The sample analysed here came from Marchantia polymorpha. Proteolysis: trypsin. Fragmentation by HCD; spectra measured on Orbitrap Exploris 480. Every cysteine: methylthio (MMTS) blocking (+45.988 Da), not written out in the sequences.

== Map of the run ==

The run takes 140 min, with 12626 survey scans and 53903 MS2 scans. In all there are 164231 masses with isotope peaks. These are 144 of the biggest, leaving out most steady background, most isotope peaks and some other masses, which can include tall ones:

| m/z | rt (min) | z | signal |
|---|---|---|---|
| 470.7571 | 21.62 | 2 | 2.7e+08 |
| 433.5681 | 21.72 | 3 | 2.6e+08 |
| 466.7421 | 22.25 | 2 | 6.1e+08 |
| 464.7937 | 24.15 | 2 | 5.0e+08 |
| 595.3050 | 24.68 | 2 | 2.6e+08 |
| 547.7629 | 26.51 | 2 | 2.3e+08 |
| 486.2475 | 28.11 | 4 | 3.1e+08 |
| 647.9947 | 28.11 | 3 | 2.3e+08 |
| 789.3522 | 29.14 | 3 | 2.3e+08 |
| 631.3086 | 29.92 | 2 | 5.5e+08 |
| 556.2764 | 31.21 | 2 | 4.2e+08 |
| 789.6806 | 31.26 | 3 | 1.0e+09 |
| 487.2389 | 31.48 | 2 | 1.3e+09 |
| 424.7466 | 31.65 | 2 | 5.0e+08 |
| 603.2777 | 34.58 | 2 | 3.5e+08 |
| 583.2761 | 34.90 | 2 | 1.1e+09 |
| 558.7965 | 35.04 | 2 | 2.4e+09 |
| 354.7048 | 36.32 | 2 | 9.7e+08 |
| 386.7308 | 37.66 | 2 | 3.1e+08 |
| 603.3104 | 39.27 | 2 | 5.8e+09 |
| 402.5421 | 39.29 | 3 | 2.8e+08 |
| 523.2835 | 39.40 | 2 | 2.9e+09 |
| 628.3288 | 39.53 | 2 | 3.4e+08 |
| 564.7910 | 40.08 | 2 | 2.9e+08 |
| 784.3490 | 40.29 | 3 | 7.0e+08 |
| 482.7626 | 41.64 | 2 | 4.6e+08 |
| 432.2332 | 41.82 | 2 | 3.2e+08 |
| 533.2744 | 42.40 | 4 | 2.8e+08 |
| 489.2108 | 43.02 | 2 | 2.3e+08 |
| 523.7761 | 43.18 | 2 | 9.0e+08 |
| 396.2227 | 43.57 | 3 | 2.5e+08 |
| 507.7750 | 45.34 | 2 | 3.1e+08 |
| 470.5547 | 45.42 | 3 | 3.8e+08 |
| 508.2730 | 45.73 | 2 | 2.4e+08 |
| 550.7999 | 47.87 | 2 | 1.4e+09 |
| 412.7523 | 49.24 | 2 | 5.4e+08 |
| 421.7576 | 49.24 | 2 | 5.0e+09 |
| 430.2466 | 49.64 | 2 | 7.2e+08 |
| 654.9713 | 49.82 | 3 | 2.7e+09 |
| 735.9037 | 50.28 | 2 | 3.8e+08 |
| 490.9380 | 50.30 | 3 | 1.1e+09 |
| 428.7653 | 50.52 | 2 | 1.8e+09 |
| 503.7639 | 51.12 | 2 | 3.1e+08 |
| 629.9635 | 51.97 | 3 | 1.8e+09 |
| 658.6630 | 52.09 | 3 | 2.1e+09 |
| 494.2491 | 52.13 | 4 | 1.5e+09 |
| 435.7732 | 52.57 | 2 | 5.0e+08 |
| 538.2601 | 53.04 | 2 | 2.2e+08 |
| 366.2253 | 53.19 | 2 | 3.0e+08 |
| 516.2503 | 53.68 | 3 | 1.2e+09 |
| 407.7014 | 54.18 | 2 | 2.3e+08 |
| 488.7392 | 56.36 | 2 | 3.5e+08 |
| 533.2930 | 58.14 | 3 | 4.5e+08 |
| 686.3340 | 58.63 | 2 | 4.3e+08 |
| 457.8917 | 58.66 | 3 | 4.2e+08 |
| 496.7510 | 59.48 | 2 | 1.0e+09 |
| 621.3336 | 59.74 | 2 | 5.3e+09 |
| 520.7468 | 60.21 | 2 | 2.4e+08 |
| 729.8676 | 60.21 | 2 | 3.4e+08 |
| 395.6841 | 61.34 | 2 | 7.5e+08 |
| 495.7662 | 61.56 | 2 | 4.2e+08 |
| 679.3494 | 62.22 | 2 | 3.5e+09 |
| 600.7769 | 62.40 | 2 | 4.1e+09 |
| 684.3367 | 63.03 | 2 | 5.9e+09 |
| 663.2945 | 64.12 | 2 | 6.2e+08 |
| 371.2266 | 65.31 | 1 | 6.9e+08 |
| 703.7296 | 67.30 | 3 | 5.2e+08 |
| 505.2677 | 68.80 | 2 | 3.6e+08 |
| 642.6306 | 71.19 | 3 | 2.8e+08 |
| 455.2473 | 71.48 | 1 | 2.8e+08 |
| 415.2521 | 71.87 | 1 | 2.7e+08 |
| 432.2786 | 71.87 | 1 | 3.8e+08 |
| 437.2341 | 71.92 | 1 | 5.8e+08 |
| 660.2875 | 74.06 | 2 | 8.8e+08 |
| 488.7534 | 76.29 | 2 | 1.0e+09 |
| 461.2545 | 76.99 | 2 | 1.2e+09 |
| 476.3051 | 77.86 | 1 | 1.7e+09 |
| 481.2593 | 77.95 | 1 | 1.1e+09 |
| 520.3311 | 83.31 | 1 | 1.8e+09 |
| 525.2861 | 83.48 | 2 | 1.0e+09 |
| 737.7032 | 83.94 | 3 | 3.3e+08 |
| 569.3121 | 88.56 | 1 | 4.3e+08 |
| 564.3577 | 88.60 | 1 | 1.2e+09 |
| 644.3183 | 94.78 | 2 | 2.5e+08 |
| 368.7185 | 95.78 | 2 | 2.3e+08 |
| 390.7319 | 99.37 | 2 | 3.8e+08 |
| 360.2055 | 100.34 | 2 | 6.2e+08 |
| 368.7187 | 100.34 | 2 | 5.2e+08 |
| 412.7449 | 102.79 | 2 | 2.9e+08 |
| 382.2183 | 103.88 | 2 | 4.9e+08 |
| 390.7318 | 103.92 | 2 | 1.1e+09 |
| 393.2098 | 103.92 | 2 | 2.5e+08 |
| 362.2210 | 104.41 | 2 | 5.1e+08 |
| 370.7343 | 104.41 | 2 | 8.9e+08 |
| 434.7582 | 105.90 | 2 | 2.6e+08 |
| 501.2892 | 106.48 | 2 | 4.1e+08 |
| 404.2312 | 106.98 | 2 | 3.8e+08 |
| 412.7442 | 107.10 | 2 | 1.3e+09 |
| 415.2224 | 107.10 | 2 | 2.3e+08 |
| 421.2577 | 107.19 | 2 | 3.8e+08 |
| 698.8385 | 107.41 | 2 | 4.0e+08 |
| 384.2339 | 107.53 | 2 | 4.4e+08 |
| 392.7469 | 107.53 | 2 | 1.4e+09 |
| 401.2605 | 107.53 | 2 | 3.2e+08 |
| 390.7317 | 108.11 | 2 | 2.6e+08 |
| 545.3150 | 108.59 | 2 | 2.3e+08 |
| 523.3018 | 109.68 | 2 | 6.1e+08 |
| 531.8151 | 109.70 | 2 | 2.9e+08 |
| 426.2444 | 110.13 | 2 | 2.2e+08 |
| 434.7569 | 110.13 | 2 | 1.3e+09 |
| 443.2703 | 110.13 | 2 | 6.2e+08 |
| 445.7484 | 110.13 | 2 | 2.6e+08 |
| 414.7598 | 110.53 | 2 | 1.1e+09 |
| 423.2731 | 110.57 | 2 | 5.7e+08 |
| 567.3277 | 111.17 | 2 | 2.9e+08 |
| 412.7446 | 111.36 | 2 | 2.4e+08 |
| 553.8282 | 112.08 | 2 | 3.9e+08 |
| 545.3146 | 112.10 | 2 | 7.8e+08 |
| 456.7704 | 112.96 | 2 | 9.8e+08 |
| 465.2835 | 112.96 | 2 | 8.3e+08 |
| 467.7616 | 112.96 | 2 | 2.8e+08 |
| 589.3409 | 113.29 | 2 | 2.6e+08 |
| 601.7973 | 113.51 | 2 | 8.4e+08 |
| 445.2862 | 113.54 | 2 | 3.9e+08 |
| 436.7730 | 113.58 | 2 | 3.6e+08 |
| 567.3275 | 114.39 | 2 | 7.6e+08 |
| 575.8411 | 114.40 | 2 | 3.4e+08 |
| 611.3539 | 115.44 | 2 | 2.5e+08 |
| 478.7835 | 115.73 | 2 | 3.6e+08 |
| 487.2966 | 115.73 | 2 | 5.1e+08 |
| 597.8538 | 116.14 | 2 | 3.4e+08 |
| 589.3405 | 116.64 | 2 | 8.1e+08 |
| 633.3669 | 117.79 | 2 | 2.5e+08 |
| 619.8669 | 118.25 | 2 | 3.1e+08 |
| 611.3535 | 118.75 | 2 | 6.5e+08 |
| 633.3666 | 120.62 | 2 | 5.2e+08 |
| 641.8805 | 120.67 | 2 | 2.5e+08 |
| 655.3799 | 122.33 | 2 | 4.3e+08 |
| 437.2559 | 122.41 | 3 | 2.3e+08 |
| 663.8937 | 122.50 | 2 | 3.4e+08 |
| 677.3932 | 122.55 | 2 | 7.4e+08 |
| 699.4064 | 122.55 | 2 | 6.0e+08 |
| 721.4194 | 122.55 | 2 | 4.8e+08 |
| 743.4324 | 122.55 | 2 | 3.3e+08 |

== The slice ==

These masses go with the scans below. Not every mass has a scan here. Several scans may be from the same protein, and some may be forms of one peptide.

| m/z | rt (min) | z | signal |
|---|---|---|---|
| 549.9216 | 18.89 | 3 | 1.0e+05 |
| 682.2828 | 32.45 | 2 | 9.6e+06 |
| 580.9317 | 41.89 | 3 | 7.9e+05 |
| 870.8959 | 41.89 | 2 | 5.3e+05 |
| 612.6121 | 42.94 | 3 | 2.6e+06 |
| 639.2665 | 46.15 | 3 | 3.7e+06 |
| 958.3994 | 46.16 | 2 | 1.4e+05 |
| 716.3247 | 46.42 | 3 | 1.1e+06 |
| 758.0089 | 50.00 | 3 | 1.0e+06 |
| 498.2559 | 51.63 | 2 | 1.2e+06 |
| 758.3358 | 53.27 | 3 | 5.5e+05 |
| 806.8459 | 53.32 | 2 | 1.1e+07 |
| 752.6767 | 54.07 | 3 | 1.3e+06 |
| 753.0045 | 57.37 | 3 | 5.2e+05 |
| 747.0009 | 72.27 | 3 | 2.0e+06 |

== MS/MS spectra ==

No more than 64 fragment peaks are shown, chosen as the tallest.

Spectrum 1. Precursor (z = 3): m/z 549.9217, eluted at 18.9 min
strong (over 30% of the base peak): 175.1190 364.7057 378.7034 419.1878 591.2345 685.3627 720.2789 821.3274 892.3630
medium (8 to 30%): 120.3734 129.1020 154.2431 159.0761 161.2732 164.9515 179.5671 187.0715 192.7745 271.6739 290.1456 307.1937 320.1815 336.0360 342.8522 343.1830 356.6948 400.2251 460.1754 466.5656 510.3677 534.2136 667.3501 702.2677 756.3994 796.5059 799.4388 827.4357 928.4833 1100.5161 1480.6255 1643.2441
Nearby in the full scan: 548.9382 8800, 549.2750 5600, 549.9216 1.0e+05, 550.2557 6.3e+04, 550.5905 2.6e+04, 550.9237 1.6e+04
Rank 1: RKEGVDAATEGDEDR [secure, 99%]
Assigned peaks:
| m/z | ion |
|---|---|
| 159.0761 | internal EG-CO |
| 175.1190 | y1 |
| 187.0715 | internal EG |
| 290.1456 | y2 |
| 343.1830 | b6++ |
| 378.7034 | b7++ |
| 419.1878 | y3 |
| 534.2136 | y4 |
| 591.2345 | y5 |
| 667.3501 | b6-H2O |
| 685.3627 | b6 |
| 702.2677 | y6-H2O |
| 720.2789 | y6 |
| 756.3994 | b7 |
| 799.4388 | a8 |
| 821.3274 | y7 |
| 827.4357 | b8 |
| 892.3630 | y8 |
| 928.4833 | b9 |

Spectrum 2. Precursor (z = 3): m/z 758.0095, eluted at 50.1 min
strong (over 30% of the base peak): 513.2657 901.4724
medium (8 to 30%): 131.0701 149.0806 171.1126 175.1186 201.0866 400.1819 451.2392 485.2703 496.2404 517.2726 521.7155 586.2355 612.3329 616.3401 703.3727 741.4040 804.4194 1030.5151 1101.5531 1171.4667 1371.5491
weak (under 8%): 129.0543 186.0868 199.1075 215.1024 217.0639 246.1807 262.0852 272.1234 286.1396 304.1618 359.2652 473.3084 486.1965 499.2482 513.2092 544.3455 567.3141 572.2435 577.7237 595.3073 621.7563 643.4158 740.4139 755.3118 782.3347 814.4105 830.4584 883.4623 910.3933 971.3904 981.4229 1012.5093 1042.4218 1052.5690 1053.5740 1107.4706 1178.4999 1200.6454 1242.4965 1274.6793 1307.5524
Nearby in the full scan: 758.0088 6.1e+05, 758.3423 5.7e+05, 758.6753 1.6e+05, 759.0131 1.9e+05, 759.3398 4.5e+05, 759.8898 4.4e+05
Rank 1: M(ox)NGALDHSEAEAEPTSVNVER [secure, 99%]
Assigned peaks:
| m/z | ion |
|---|---|
| 171.1126 | internal PT-CO |
| 175.1186 | y1 |
| 199.1075 | internal PT |
| 201.0866 | internal EA |
| 262.0852 | b2 |
| 272.1234 | internal AEA |
| 286.1396 | internal PTS |
| 304.1618 | y2 |
| 451.2392 | y8++ |
| 486.1965 | b9++ |
| 499.2482 | internal PTSVN |
| 517.2726 | y4 |
| 521.7155 | b10++ |
| 577.7237 | b11-NH3++ |
| 586.2355 | b11++ |
| 616.3401 | y5 |
| 621.7563 | b12++ |
| 703.3727 | y6 |
| 755.3118 | b7 |
| 804.4194 | y7 |
| 883.4623 | y8-H2O |
| 901.4724 | y8 |
| 971.3904 | b9 |
| 1012.5093 | y9-H2O |
| 1030.5151 | y9 |
| 1042.4218 | b10 |
| 1101.5531 | y10 |
| 1107.4706 | b11-CH4SO |
| 1171.4667 | b11 |
| 1178.4999 | b12-CH4SO |
| 1242.4965 | b12 |
| 1307.5524 | b13-CH4SO |
| 1371.5491 | b13 |

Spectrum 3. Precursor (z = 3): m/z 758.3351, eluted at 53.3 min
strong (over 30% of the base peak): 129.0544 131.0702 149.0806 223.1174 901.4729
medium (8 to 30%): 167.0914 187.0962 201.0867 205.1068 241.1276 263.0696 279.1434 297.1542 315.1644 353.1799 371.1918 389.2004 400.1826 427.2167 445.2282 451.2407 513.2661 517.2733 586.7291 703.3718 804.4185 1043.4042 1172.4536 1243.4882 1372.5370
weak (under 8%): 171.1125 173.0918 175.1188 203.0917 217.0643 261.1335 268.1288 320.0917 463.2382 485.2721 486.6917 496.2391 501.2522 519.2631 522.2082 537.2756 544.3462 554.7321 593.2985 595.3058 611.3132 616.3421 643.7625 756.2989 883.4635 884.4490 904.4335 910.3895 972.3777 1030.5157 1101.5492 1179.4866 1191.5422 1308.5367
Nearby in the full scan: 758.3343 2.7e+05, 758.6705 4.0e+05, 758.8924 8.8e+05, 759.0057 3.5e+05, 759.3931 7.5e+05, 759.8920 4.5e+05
Compared with scan 2, the neutral mass is about 0.98 Da heavier. The peaks in common include scan 2's y4, y5, y6, y7, y8, y8++, y9 and y10. Moved by the same mass, divided by the ion's charge: scan 2's b2 to 263.0696, b7 to 756.2989, b9 to 972.3777, b9++ to 486.6917, b10 to 1043.4042.
Rank 1: M(ox)N(deam)GALDHSEAEAEPTSVNVER [secure, 99%]
Assigned peaks:
| m/z | ion |
|---|---|
| 175.1188 | y1 |
| 263.0696 | b2 |
| 320.0917 | b3 |
| 451.2407 | y8++ |
| 486.6917 | b9++ |
| 517.2733 | y4 |
| 522.2082 | b10++ |
| 586.7291 | b11++ |
| 616.3421 | y5 |
| 703.3718 | y6 |
| 756.2989 | b7 |
| 804.4185 | y7 |
| 883.4635 | y8-H2O |
| 884.4490 | y8-NH3 |
| 901.4729 | y8 |
| 972.3777 | b9 |
| 1030.5157 | y9 |
| 1043.4042 | b10 |
| 1101.5492 | y10 |
| 1172.4536 | b11 |
| 1179.4866 | b12-CH4SO |
| 1243.4882 | b12 |
| 1308.5367 | b13-CH4SO |
| 1372.5370 | b13 |

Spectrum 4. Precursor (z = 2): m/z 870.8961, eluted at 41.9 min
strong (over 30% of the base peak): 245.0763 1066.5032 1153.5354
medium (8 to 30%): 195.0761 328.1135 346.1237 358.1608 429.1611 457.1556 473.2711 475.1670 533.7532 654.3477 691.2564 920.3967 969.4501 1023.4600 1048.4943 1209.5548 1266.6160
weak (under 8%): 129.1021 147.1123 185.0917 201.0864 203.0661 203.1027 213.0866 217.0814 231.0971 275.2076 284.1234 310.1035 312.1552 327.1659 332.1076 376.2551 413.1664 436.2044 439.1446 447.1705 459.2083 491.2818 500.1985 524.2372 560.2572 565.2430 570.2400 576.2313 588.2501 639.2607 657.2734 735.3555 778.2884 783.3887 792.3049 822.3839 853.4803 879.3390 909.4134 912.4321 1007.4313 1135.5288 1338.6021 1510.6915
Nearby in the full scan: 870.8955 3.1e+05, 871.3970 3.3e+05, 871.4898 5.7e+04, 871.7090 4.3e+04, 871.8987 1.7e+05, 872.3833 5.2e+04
Rank 1: ETDELSPGEEYDTKK [secure, 99%]
Assigned peaks:
| m/z | ion |
|---|---|
| 129.1021 | y1-H2O |
| 147.1123 | y1 |
| 185.0917 | internal SP |
| 203.1027 | a2 |
| 213.0866 | b2-H2O |
| 217.0814 | internal TD |
| 231.0971 | b2 |
| 245.0763 | internal DE |
| 275.2076 | y2 |
| 284.1234 | internal PGE |
| 328.1135 | b3-H2O |
| 346.1237 | b3 |
| 358.1608 | internal DEL |
| 376.2551 | y3 |
| 413.1664 | internal PGEE |
| 447.1705 | a4 |
| 457.1556 | b4-H2O |
| 459.2083 | internal TDEL |
| 473.2711 | y4-H2O |
| 475.1670 | b4 |
| 491.2818 | y4 |
| 533.7532 | y9++ |
| 560.2572 | a5 |
| 570.2400 | b5-H2O |
| 576.2313 | internal PGEEY |
| 588.2501 | b5 |
| 654.3477 | y5 |
| 657.2734 | b6-H2O |
| 691.2564 | internal PGEEYD |
| 783.3887 | y6 |
| 912.4321 | y7 |
| 969.4501 | y8 |
| 1048.4943 | y9-H2O |
| 1066.5032 | y9 |
| 1135.5288 | y10-H2O |
| 1153.5354 | y10 |
| 1266.6160 | y11 |
| 1510.6915 | y13 |
Likely co-fragmented peptide: SDEAESVNSSGIEDSSK (2+), giving b2 203.0661, b3 332.1076, y4 436.2044, y5 565.2430, y7 735.3555, y8 822.3839, y9 909.4134, y10 1023.4600, y12 1209.5548, y13 1338.6021

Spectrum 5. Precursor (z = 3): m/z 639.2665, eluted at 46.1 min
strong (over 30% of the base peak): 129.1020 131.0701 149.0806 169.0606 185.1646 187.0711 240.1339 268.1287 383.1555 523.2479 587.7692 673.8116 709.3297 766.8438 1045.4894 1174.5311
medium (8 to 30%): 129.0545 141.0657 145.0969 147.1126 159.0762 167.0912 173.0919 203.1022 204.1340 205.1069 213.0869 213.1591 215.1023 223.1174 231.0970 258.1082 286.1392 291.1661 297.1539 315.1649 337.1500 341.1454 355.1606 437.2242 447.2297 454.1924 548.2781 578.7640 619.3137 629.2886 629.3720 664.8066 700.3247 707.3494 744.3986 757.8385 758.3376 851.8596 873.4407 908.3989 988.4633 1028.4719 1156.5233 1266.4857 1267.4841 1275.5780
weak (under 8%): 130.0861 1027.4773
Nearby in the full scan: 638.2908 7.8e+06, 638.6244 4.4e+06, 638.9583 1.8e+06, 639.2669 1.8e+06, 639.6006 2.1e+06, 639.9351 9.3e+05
Rank 1: EGVDAATEGDEDRLS(ph)SGK [probable, 90%]; else EGVDAATEGDEDRLSS(ph)GK [outside chance, 5%]
Assigned peaks under the best match:
| m/z | ion |
|---|---|
| 129.1020 | y1-H2O |
| 130.0861 | y1-NH3 |
| 145.0969 | internal AT-CO |
| 147.1126 | y1 |
| 159.0762 | a2 |
| 169.0606 | b2-H2O |
| 173.0919 | internal AT |
| 187.0711 | b2 |
| 203.1022 | internal TE-CO |
| 204.1340 | y2 |
| 213.0869 | internal TE-H2O |
| 215.1023 | internal VD |
| 231.0970 | internal TE |
| 258.1082 | internal DAA |
| 268.1287 | b3-H2O |
| 286.1392 | b3 |
| 291.1661 | y3 |
| 383.1555 | b4-H2O |
| 437.2242 | y8-H3PO4++ |
| 454.1924 | b5-H2O |
| 523.2479 | y10-H3PO4++ |
| 587.7692 | y11-H3PO4++ |
| 629.3720 | y6-H3PO4 |
| 673.8116 | y13-H3PO4++ |
| 744.3986 | y7-H3PO4 |
| 766.8438 | y15-H3PO4++ |
| 873.4407 | y8-H3PO4 |
| 988.4633 | y9-H3PO4 |
| 1045.4894 | y10-H3PO4 |
| 1174.5311 | y11-H3PO4 |
| 1275.5780 | y12-H3PO4 |

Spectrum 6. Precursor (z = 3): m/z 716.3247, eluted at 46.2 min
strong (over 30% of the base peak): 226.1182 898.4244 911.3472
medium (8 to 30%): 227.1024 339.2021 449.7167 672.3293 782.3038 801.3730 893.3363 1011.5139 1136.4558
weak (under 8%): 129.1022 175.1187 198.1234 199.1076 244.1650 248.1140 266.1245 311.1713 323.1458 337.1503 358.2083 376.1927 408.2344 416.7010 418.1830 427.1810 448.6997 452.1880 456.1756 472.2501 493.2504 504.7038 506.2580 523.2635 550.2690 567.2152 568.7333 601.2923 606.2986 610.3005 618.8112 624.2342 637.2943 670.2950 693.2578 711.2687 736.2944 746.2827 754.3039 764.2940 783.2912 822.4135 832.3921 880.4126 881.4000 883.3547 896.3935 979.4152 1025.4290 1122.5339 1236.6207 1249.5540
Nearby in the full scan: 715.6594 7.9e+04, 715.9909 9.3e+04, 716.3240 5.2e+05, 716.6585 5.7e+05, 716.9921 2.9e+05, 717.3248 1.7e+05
Rank 1: GAHGEN(deam)GSAEPQLPEAENGGPK [secure, 99%]
Assigned peaks:
| m/z | ion |
|---|---|
| 129.1022 | y1-H2O |
| 198.1234 | internal PQ-CO |
| 199.1076 | internal EP-CO |
| 226.1182 | internal PQ |
| 227.1024 | internal EP |
| 244.1650 | y2 |
| 248.1140 | b3-H2O |
| 266.1245 | b3 |
| 323.1458 | b4 |
| 339.2021 | internal PQL |
| 358.2083 | y4 |
| 427.1810 | internal PEAE |
| 449.7167 | y9++ |
| 452.1880 | b5 |
| 456.1756 | b10++ |
| 472.2501 | y5 |
| 504.7038 | b11++ |
| 506.2580 | y10++ |
| 567.2152 | b6 |
| 568.7333 | b12++ |
| 601.2923 | y6 |
| 610.3005 | y12-NH3++ |
| 618.8112 | y12++ |
| 624.2342 | b7 |
| 672.3293 | y7 |
| 693.2578 | b8-H2O |
| 711.2687 | b8 |
| 764.2940 | b9-H2O |
| 782.3038 | b9 |
| 801.3730 | y8 |
| 880.4126 | y9-H2O |
| 881.4000 | y9-NH3 |
| 883.3547 | a10 |
| 893.3363 | b10-H2O |
| 898.4244 | y9 |
| 911.3472 | b10 |
| 1011.5139 | y10 |
| 1122.5339 | y11-NH3 |
| 1136.4558 | b12 |
| 1236.6207 | y12 |

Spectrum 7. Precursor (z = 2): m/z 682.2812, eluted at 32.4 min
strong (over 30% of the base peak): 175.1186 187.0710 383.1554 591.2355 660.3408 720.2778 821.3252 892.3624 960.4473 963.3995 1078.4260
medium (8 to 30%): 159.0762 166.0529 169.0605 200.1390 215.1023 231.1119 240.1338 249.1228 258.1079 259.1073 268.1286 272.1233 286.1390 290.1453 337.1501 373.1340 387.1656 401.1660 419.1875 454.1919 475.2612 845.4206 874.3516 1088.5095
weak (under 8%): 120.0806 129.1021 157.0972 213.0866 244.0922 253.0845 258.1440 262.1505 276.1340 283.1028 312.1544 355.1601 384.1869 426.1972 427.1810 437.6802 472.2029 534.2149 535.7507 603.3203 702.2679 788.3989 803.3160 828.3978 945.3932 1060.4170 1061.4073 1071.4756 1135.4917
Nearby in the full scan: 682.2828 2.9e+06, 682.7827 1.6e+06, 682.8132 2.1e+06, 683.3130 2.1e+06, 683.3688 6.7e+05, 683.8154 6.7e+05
Relative to scan 1, the neutral mass is about 284.20 Da lighter. The peaks in common include that scan's y1, y2, y3, y4, y5, y6, y7 and y8. Shifted by that mass: scan 1's b6 to 401.1660 (b4 here), b7 to 472.2029 (b5 here).
Rank 1: EGVDAATEGDEDR [secure, 99%]
Assigned peaks:
| m/z | ion |
|---|---|
| 129.1021 | internal GV-CO |
| 157.0972 | internal GV |
| 159.0762 | a2 |
| 169.0605 | b2-H2O |
| 175.1186 | y1 |
| 187.0710 | b2 |
| 215.1023 | internal VD |
| 258.1079 | internal DAA |
| 258.1440 | a3 |
| 268.1286 | b3-H2O |
| 272.1233 | internal GVD |
| 286.1390 | b3 |
| 290.1453 | y2 |
| 383.1554 | b4-H2O |
| 401.1660 | b4 |
| 419.1875 | y3 |
| 437.6802 | y8-H2O++ |
| 454.1919 | b5-H2O |
| 472.2029 | b5 |
| 534.2149 | y4 |
| 591.2355 | y5 |
| 702.2679 | y6-H2O |
| 720.2778 | y6 |
| 803.3160 | y7-H2O |
| 821.3252 | y7 |
| 874.3516 | y8-H2O |
| 892.3624 | y8 |
| 963.3995 | y9 |
| 1060.4170 | y10-H2O |
| 1061.4073 | y10-NH3 |
| 1078.4260 | y10 |

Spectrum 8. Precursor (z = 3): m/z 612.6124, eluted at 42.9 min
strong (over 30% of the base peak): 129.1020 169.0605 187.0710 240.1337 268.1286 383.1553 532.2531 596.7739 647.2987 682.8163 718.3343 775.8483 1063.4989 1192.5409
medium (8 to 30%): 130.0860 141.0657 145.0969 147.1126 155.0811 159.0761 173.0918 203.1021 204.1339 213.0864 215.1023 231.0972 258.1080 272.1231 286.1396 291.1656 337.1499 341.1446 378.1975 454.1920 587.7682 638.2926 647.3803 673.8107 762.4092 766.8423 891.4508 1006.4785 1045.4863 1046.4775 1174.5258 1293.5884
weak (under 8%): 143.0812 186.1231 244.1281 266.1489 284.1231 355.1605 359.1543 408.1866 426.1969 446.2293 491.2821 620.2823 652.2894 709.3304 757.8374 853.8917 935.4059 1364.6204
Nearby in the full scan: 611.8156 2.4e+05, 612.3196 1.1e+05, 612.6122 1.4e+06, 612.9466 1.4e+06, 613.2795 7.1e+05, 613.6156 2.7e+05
Relative to scan 5, the neutral mass is about 79.96 Da lighter. The peaks in common include scan 5's b2, b3, y1, y2 and y3.
Rank 1: EGVDAATEGDEDRLSSGK [secure, 99%]
Assigned peaks:
| m/z | ion |
|---|---|
| 129.1020 | y1-H2O |
| 130.0860 | y1-NH3 |
| 143.0812 | internal AA |
| 145.0969 | internal AT-CO |
| 147.1126 | y1 |
| 155.0811 | internal AT-H2O |
| 159.0761 | a2 |
| 169.0605 | b2-H2O |
| 173.0918 | internal AT |
| 186.1231 | y2-H2O |
| 187.0710 | b2 |
| 203.1021 | internal TE-CO |
| 204.1339 | y2 |
| 213.0864 | internal TE-H2O |
| 215.1023 | internal VD |
| 231.0972 | internal TE |
| 244.1281 | internal AAT |
| 258.1080 | internal DAA |
| 268.1286 | b3-H2O |
| 272.1231 | internal GVD |
| 286.1396 | b3 |
| 291.1656 | y3 |
| 359.1543 | internal DAAT |
| 378.1975 | y4 |
| 383.1553 | b4-H2O |
| 446.2293 | y8++ |
| 454.1920 | b5-H2O |
| 491.2821 | y5 |
| 532.2531 | y10++ |
| 587.7682 | y11-H2O++ |
| 596.7739 | y11++ |
| 638.2926 | y12-H2O++ |
| 647.2987 | y12++ |
| 647.3803 | y6 |
| 673.8107 | y13-H2O++ |
| 682.8163 | y13++ |
| 709.3304 | y14-H2O++ |
| 718.3343 | y14++ |
| 762.4092 | y7 |
| 766.8423 | y15-H2O++ |
| 775.8483 | y15++ |
| 853.8917 | y17++ |
| 891.4508 | y8 |
| 1006.4785 | y9 |
| 1045.4863 | y10-H2O |
| 1046.4775 | y10-NH3 |
| 1063.4989 | y10 |
| 1174.5258 | y11-H2O |
| 1192.5409 | y11 |
| 1293.5884 | y12 |
| 1364.6204 | y13 |

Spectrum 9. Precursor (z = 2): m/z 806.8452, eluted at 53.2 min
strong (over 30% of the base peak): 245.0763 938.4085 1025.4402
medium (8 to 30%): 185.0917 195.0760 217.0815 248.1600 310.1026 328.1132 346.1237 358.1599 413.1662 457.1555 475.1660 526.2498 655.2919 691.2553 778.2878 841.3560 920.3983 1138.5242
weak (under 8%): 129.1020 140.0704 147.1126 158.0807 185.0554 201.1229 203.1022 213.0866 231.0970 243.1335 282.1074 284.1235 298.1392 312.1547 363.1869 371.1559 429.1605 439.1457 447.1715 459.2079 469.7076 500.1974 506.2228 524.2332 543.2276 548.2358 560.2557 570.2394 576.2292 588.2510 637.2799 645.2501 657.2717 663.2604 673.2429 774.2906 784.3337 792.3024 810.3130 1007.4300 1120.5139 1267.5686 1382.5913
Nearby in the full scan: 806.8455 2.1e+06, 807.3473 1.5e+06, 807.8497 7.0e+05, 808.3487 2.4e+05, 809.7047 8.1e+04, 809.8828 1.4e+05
Against scan 4, the neutral mass is about 128.10 Da lighter. Recurring here: that scan's b2, b3, b4, b5 and y1. Shifted by that mass: that scan's y3 to 248.1600 (y2 here), y4 to 363.1869 (y3 here), y5 to 526.2498 (y4 here), y6 to 655.2919 (y5 here), y7 to 784.3337 (y6 here).
Rank 1: ETDELSPGEEYDTK [secure, 99%]
Assigned peaks:
| m/z | ion |
|---|---|
| 129.1020 | y1-H2O |
| 147.1126 | y1 |
| 185.0917 | internal SP |
| 201.1229 | internal LS |
| 203.1022 | a2 |
| 213.0866 | b2-H2O |
| 217.0815 | internal TD |
| 231.0970 | b2 |
| 243.1335 | internal EL |
| 245.0763 | internal DE |
| 248.1600 | y2 |
| 284.1235 | internal PGE |
| 328.1132 | b3-H2O |
| 346.1237 | b3 |
| 358.1599 | internal DEL |
| 363.1869 | y3 |
| 371.1559 | internal SPGE |
| 413.1662 | internal PGEE |
| 447.1715 | a4 |
| 457.1555 | b4-H2O |
| 459.2079 | internal TDEL |
| 469.7076 | y8++ |
| 475.1660 | b4 |
| 526.2498 | y4 |
| 560.2557 | a5 |
| 570.2394 | b5-H2O |
| 576.2292 | internal PGEEY |
| 588.2510 | b5 |
| 637.2799 | y5-H2O |
| 655.2919 | y5 |
| 657.2717 | b6-H2O |
| 691.2553 | internal PGEEYD |
| 784.3337 | y6 |
| 841.3560 | y7 |
| 920.3983 | y8-H2O |
| 938.4085 | y8 |
| 1007.4300 | y9-H2O |
| 1025.4402 | y9 |
| 1120.5139 | y10-H2O |
| 1138.5242 | y10 |
| 1267.5686 | y11 |
| 1382.5913 | y12 |

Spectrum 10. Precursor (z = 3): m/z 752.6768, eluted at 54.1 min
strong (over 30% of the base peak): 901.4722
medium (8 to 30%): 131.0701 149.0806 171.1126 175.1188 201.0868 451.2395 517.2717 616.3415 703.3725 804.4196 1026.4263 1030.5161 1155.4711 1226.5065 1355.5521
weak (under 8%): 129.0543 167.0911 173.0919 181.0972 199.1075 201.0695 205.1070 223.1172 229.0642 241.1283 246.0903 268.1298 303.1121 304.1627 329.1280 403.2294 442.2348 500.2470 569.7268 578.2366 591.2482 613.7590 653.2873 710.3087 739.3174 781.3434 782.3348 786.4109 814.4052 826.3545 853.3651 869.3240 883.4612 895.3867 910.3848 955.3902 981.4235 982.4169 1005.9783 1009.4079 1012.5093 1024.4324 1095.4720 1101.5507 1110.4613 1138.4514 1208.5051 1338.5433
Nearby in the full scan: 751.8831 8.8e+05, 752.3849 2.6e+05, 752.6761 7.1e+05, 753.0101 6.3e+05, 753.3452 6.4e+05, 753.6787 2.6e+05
Against scan 2, the neutral mass is about 16.00 Da lighter. Recurring here: that scan's y4, y5, y6, y7, y8, y8++, y9 and y10. Moved by the same mass: that scan's b2 to 246.0903, b7 to 739.3174, b9 to 955.3902, b10 to 1026.4263, b11 to 1155.4711.
Rank 1: MNGALDHSEAEAEPTSVNVER [secure, 99%]
Assigned peaks:
| m/z | ion |
|---|---|
| 171.1126 | internal PT-CO |
| 173.0919 | internal EA-CO |
| 175.1188 | y1 |
| 181.0972 | internal PT-H2O |
| 199.1075 | internal PT |
| 201.0868 | internal EA |
| 229.0642 | b2-NH3 |
| 246.0903 | b2 |
| 303.1121 | b3 |
| 304.1627 | y2 |
| 403.2294 | y3 |
| 442.2348 | y8-H2O++ |
| 451.2395 | y8++ |
| 500.2470 | y4-NH3 |
| 517.2717 | y4 |
| 569.7268 | b11-NH3++ |
| 578.2366 | b11++ |
| 613.7590 | b12++ |
| 616.3415 | y5 |
| 703.3725 | y6 |
| 739.3174 | b7 |
| 786.4109 | y7-H2O |
| 804.4196 | y7 |
| 826.3545 | b8 |
| 883.4612 | y8-H2O |
| 901.4722 | y8 |
| 955.3902 | b9 |
| 1005.9783 | y19++ |
| 1009.4079 | b10-NH3 |
| 1012.5093 | y9-H2O |
| 1026.4263 | b10 |
| 1030.5161 | y9 |
| 1101.5507 | y10 |
| 1138.4514 | b11-NH3 |
| 1155.4711 | b11 |
| 1208.5051 | b12-H2O |
| 1226.5065 | b12 |
| 1355.5521 | b13 |

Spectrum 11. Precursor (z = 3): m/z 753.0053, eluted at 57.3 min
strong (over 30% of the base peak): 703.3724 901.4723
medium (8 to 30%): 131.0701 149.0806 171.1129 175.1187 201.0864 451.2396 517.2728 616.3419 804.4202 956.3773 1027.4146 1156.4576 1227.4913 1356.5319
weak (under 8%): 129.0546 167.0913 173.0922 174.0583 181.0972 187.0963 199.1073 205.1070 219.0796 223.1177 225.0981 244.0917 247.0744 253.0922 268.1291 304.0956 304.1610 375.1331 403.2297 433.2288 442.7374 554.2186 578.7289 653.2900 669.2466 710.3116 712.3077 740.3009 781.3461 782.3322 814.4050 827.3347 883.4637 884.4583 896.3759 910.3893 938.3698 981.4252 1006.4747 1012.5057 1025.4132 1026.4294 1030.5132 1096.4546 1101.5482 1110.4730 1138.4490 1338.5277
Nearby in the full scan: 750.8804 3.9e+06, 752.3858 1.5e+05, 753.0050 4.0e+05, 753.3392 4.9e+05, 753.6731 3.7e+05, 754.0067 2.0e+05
Against scan 10, the neutral mass is about 0.99 Da heavier. Recurring here: that scan's y4, y5, y6, y7, y8, y8++, y9 and y10. Shifted by that mass: that scan's b2 to 247.0744, b3 to 304.0956, b7 to 740.3009, b8 to 827.3347, b9 to 956.3773.
Rank 1: MN(deam)GALDHSEAEAEPTSVNVER [secure, 98%]
Assigned peaks:
| m/z | ion |
|---|---|
| 171.1129 | internal PT-CO |
| 173.0922 | internal EA-CO |
| 175.1187 | y1 |
| 181.0972 | internal PT-H2O |
| 199.1073 | internal PT |
| 201.0864 | internal EA |
| 219.0796 | a2 |
| 225.0981 | internal HS |
| 244.0917 | internal N(deam)GA |
| 247.0744 | b2 |
| 253.0922 | internal DH |
| 304.0956 | b3 |
| 304.1610 | y2 |
| 375.1331 | b4 |
| 403.2297 | y3 |
| 451.2396 | y8++ |
| 517.2728 | y4 |
| 578.7289 | b11++ |
| 616.3419 | y5 |
| 703.3724 | y6 |
| 712.3077 | a7 |
| 740.3009 | b7 |
| 804.4202 | y7 |
| 827.3347 | b8 |
| 883.4637 | y8-H2O |
| 901.4723 | y8 |
| 938.3698 | b9-H2O |
| 956.3773 | b9 |
| 1012.5057 | y9-H2O |
| 1027.4146 | b10 |
| 1030.5132 | y9 |
| 1101.5482 | y10 |
| 1138.4490 | b11-H2O |
| 1156.4576 | b11 |
| 1227.4913 | b12 |
| 1338.5277 | b13-H2O |
| 1356.5319 | b13 |

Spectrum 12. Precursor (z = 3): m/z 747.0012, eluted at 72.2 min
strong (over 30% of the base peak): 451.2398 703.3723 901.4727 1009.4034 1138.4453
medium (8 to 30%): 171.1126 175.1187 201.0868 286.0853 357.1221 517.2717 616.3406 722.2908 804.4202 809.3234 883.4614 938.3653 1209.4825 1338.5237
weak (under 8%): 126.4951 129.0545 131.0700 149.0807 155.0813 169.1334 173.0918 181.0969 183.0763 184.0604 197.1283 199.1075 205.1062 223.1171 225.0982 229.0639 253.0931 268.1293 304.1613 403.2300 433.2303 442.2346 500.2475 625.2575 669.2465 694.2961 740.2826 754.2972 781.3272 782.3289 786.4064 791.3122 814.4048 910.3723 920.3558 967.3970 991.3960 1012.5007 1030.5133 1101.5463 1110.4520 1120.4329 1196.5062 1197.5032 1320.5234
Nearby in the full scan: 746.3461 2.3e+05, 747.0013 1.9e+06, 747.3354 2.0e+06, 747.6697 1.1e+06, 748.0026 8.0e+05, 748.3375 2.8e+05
Relative to scan 10, this peptide measures about 17.03 Da lighter. The peaks in common include scan 10's y4, y5, y6, y7, y8, y8++, y9 and y10. Moved by the same mass: that scan's b2 to 229.0639, b3 to 286.0853, b7 to 722.2908, b8 to 809.3234, b9 to 938.3653.
Rank 1: MN(-nh3)GALDHSEAEAEPTSVNVER [favoured, 70%]
Assigned peaks:
| m/z | ion |
|---|---|
| 171.1126 | internal PT-CO |
| 173.0918 | internal EA-CO |
| 175.1187 | y1 |
| 181.0969 | internal PT-H2O |
| 183.0763 | internal EA-H2O |
| 199.1075 | internal PT |
| 201.0868 | internal EA |
| 225.0982 | internal HS |
| 229.0639 | b2 |
| 253.0931 | internal DH |
| 286.0853 | b3 |
| 304.1613 | y2 |
| 357.1221 | b4 |
| 403.2300 | y3 |
| 442.2346 | y8-H2O++ |
| 451.2398 | y8++ |
| 500.2475 | y4-NH3 |
| 517.2717 | y4 |
| 616.3406 | y5 |
| 694.2961 | a7 |
| 703.3723 | y6 |
| 722.2908 | b7 |
| 781.3272 | a8 |
| 786.4064 | y7-H2O |
| 791.3122 | b8-H2O |
| 804.4202 | y7 |
| 809.3234 | b8 |
| 883.4614 | y8-H2O |
| 901.4727 | y8 |
| 910.3723 | b18-NH3++ |
| 920.3558 | b9-H2O |
| 938.3653 | b9 |
| 991.3960 | b10-H2O |
| 1009.4034 | b10 |
| 1012.5007 | y9-H2O |
| 1030.5133 | y9 |
| 1101.5463 | y10 |
| 1110.4520 | a11 |
| 1120.4329 | b11-H2O |
| 1138.4453 | b11 |
| 1209.4825 | b12 |
| 1320.5234 | b13-H2O |
| 1338.5237 | b13 |

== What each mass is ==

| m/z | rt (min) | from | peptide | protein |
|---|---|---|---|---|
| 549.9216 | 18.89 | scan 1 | RKEGVDAATEGDEDR | Uncharacterized protein (A0A176W8N4) |
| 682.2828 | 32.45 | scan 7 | EGVDAATEGDEDR | Uncharacterized protein (A0A176W8N4) |
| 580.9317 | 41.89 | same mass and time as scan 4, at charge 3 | ETDELSPGEEYDTKK | Uncharacterized protein (A0A176W8N4) |
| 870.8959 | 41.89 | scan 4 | ETDELSPGEEYDTKK | Uncharacterized protein (A0A176W8N4) |
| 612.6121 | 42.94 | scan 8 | EGVDAATEGDEDRLSSGK | Uncharacterized protein (A0A176W8N4) |
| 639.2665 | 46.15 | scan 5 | EGVDAATEGDEDRLS(ph)SGK (site uncertain) | Uncharacterized protein (A0A176W8N4) |
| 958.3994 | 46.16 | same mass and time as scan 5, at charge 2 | EGVDAATEGDEDRLS(ph)SGK (site uncertain) | Uncharacterized protein (A0A176W8N4) |
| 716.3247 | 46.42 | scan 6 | GAHGEN(deam)GSAEPQLPEAENGGPK | Uncharacterized protein (A0A176W8N4) |
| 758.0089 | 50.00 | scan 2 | M(ox)NGALDHSEAEAEPTSVNVER | Uncharacterized protein (A0A176W8N4) |
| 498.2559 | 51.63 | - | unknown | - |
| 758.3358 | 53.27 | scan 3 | M(ox)N(deam)GALDHSEAEAEPTSVNVER | Uncharacterized protein (A0A176W8N4) |
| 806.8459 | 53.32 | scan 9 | ETDELSPGEEYDTK | Uncharacterized protein (A0A176W8N4) |
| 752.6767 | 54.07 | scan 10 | MNGALDHSEAEAEPTSVNVER | Uncharacterized protein (A0A176W8N4) |
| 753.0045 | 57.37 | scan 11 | MN(deam)GALDHSEAEAEPTSVNVER | Uncharacterized protein (A0A176W8N4) |
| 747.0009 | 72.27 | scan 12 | MN(-nh3)GALDHSEAEAEPTSVNVER (uncertain) | Uncharacterized protein (A0A176W8N4), if the peptide is right |

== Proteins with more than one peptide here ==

- Scans 1, 2, 3, 4, 5, 6, 7, 8, 9, 10 and 11: 7 peptides of Uncharacterized protein (AXG93_4831s1400, A0A176W8N4). These scans cover residues 120-182 and 231-245 of its 477 residues. Scan 12 may belong here too.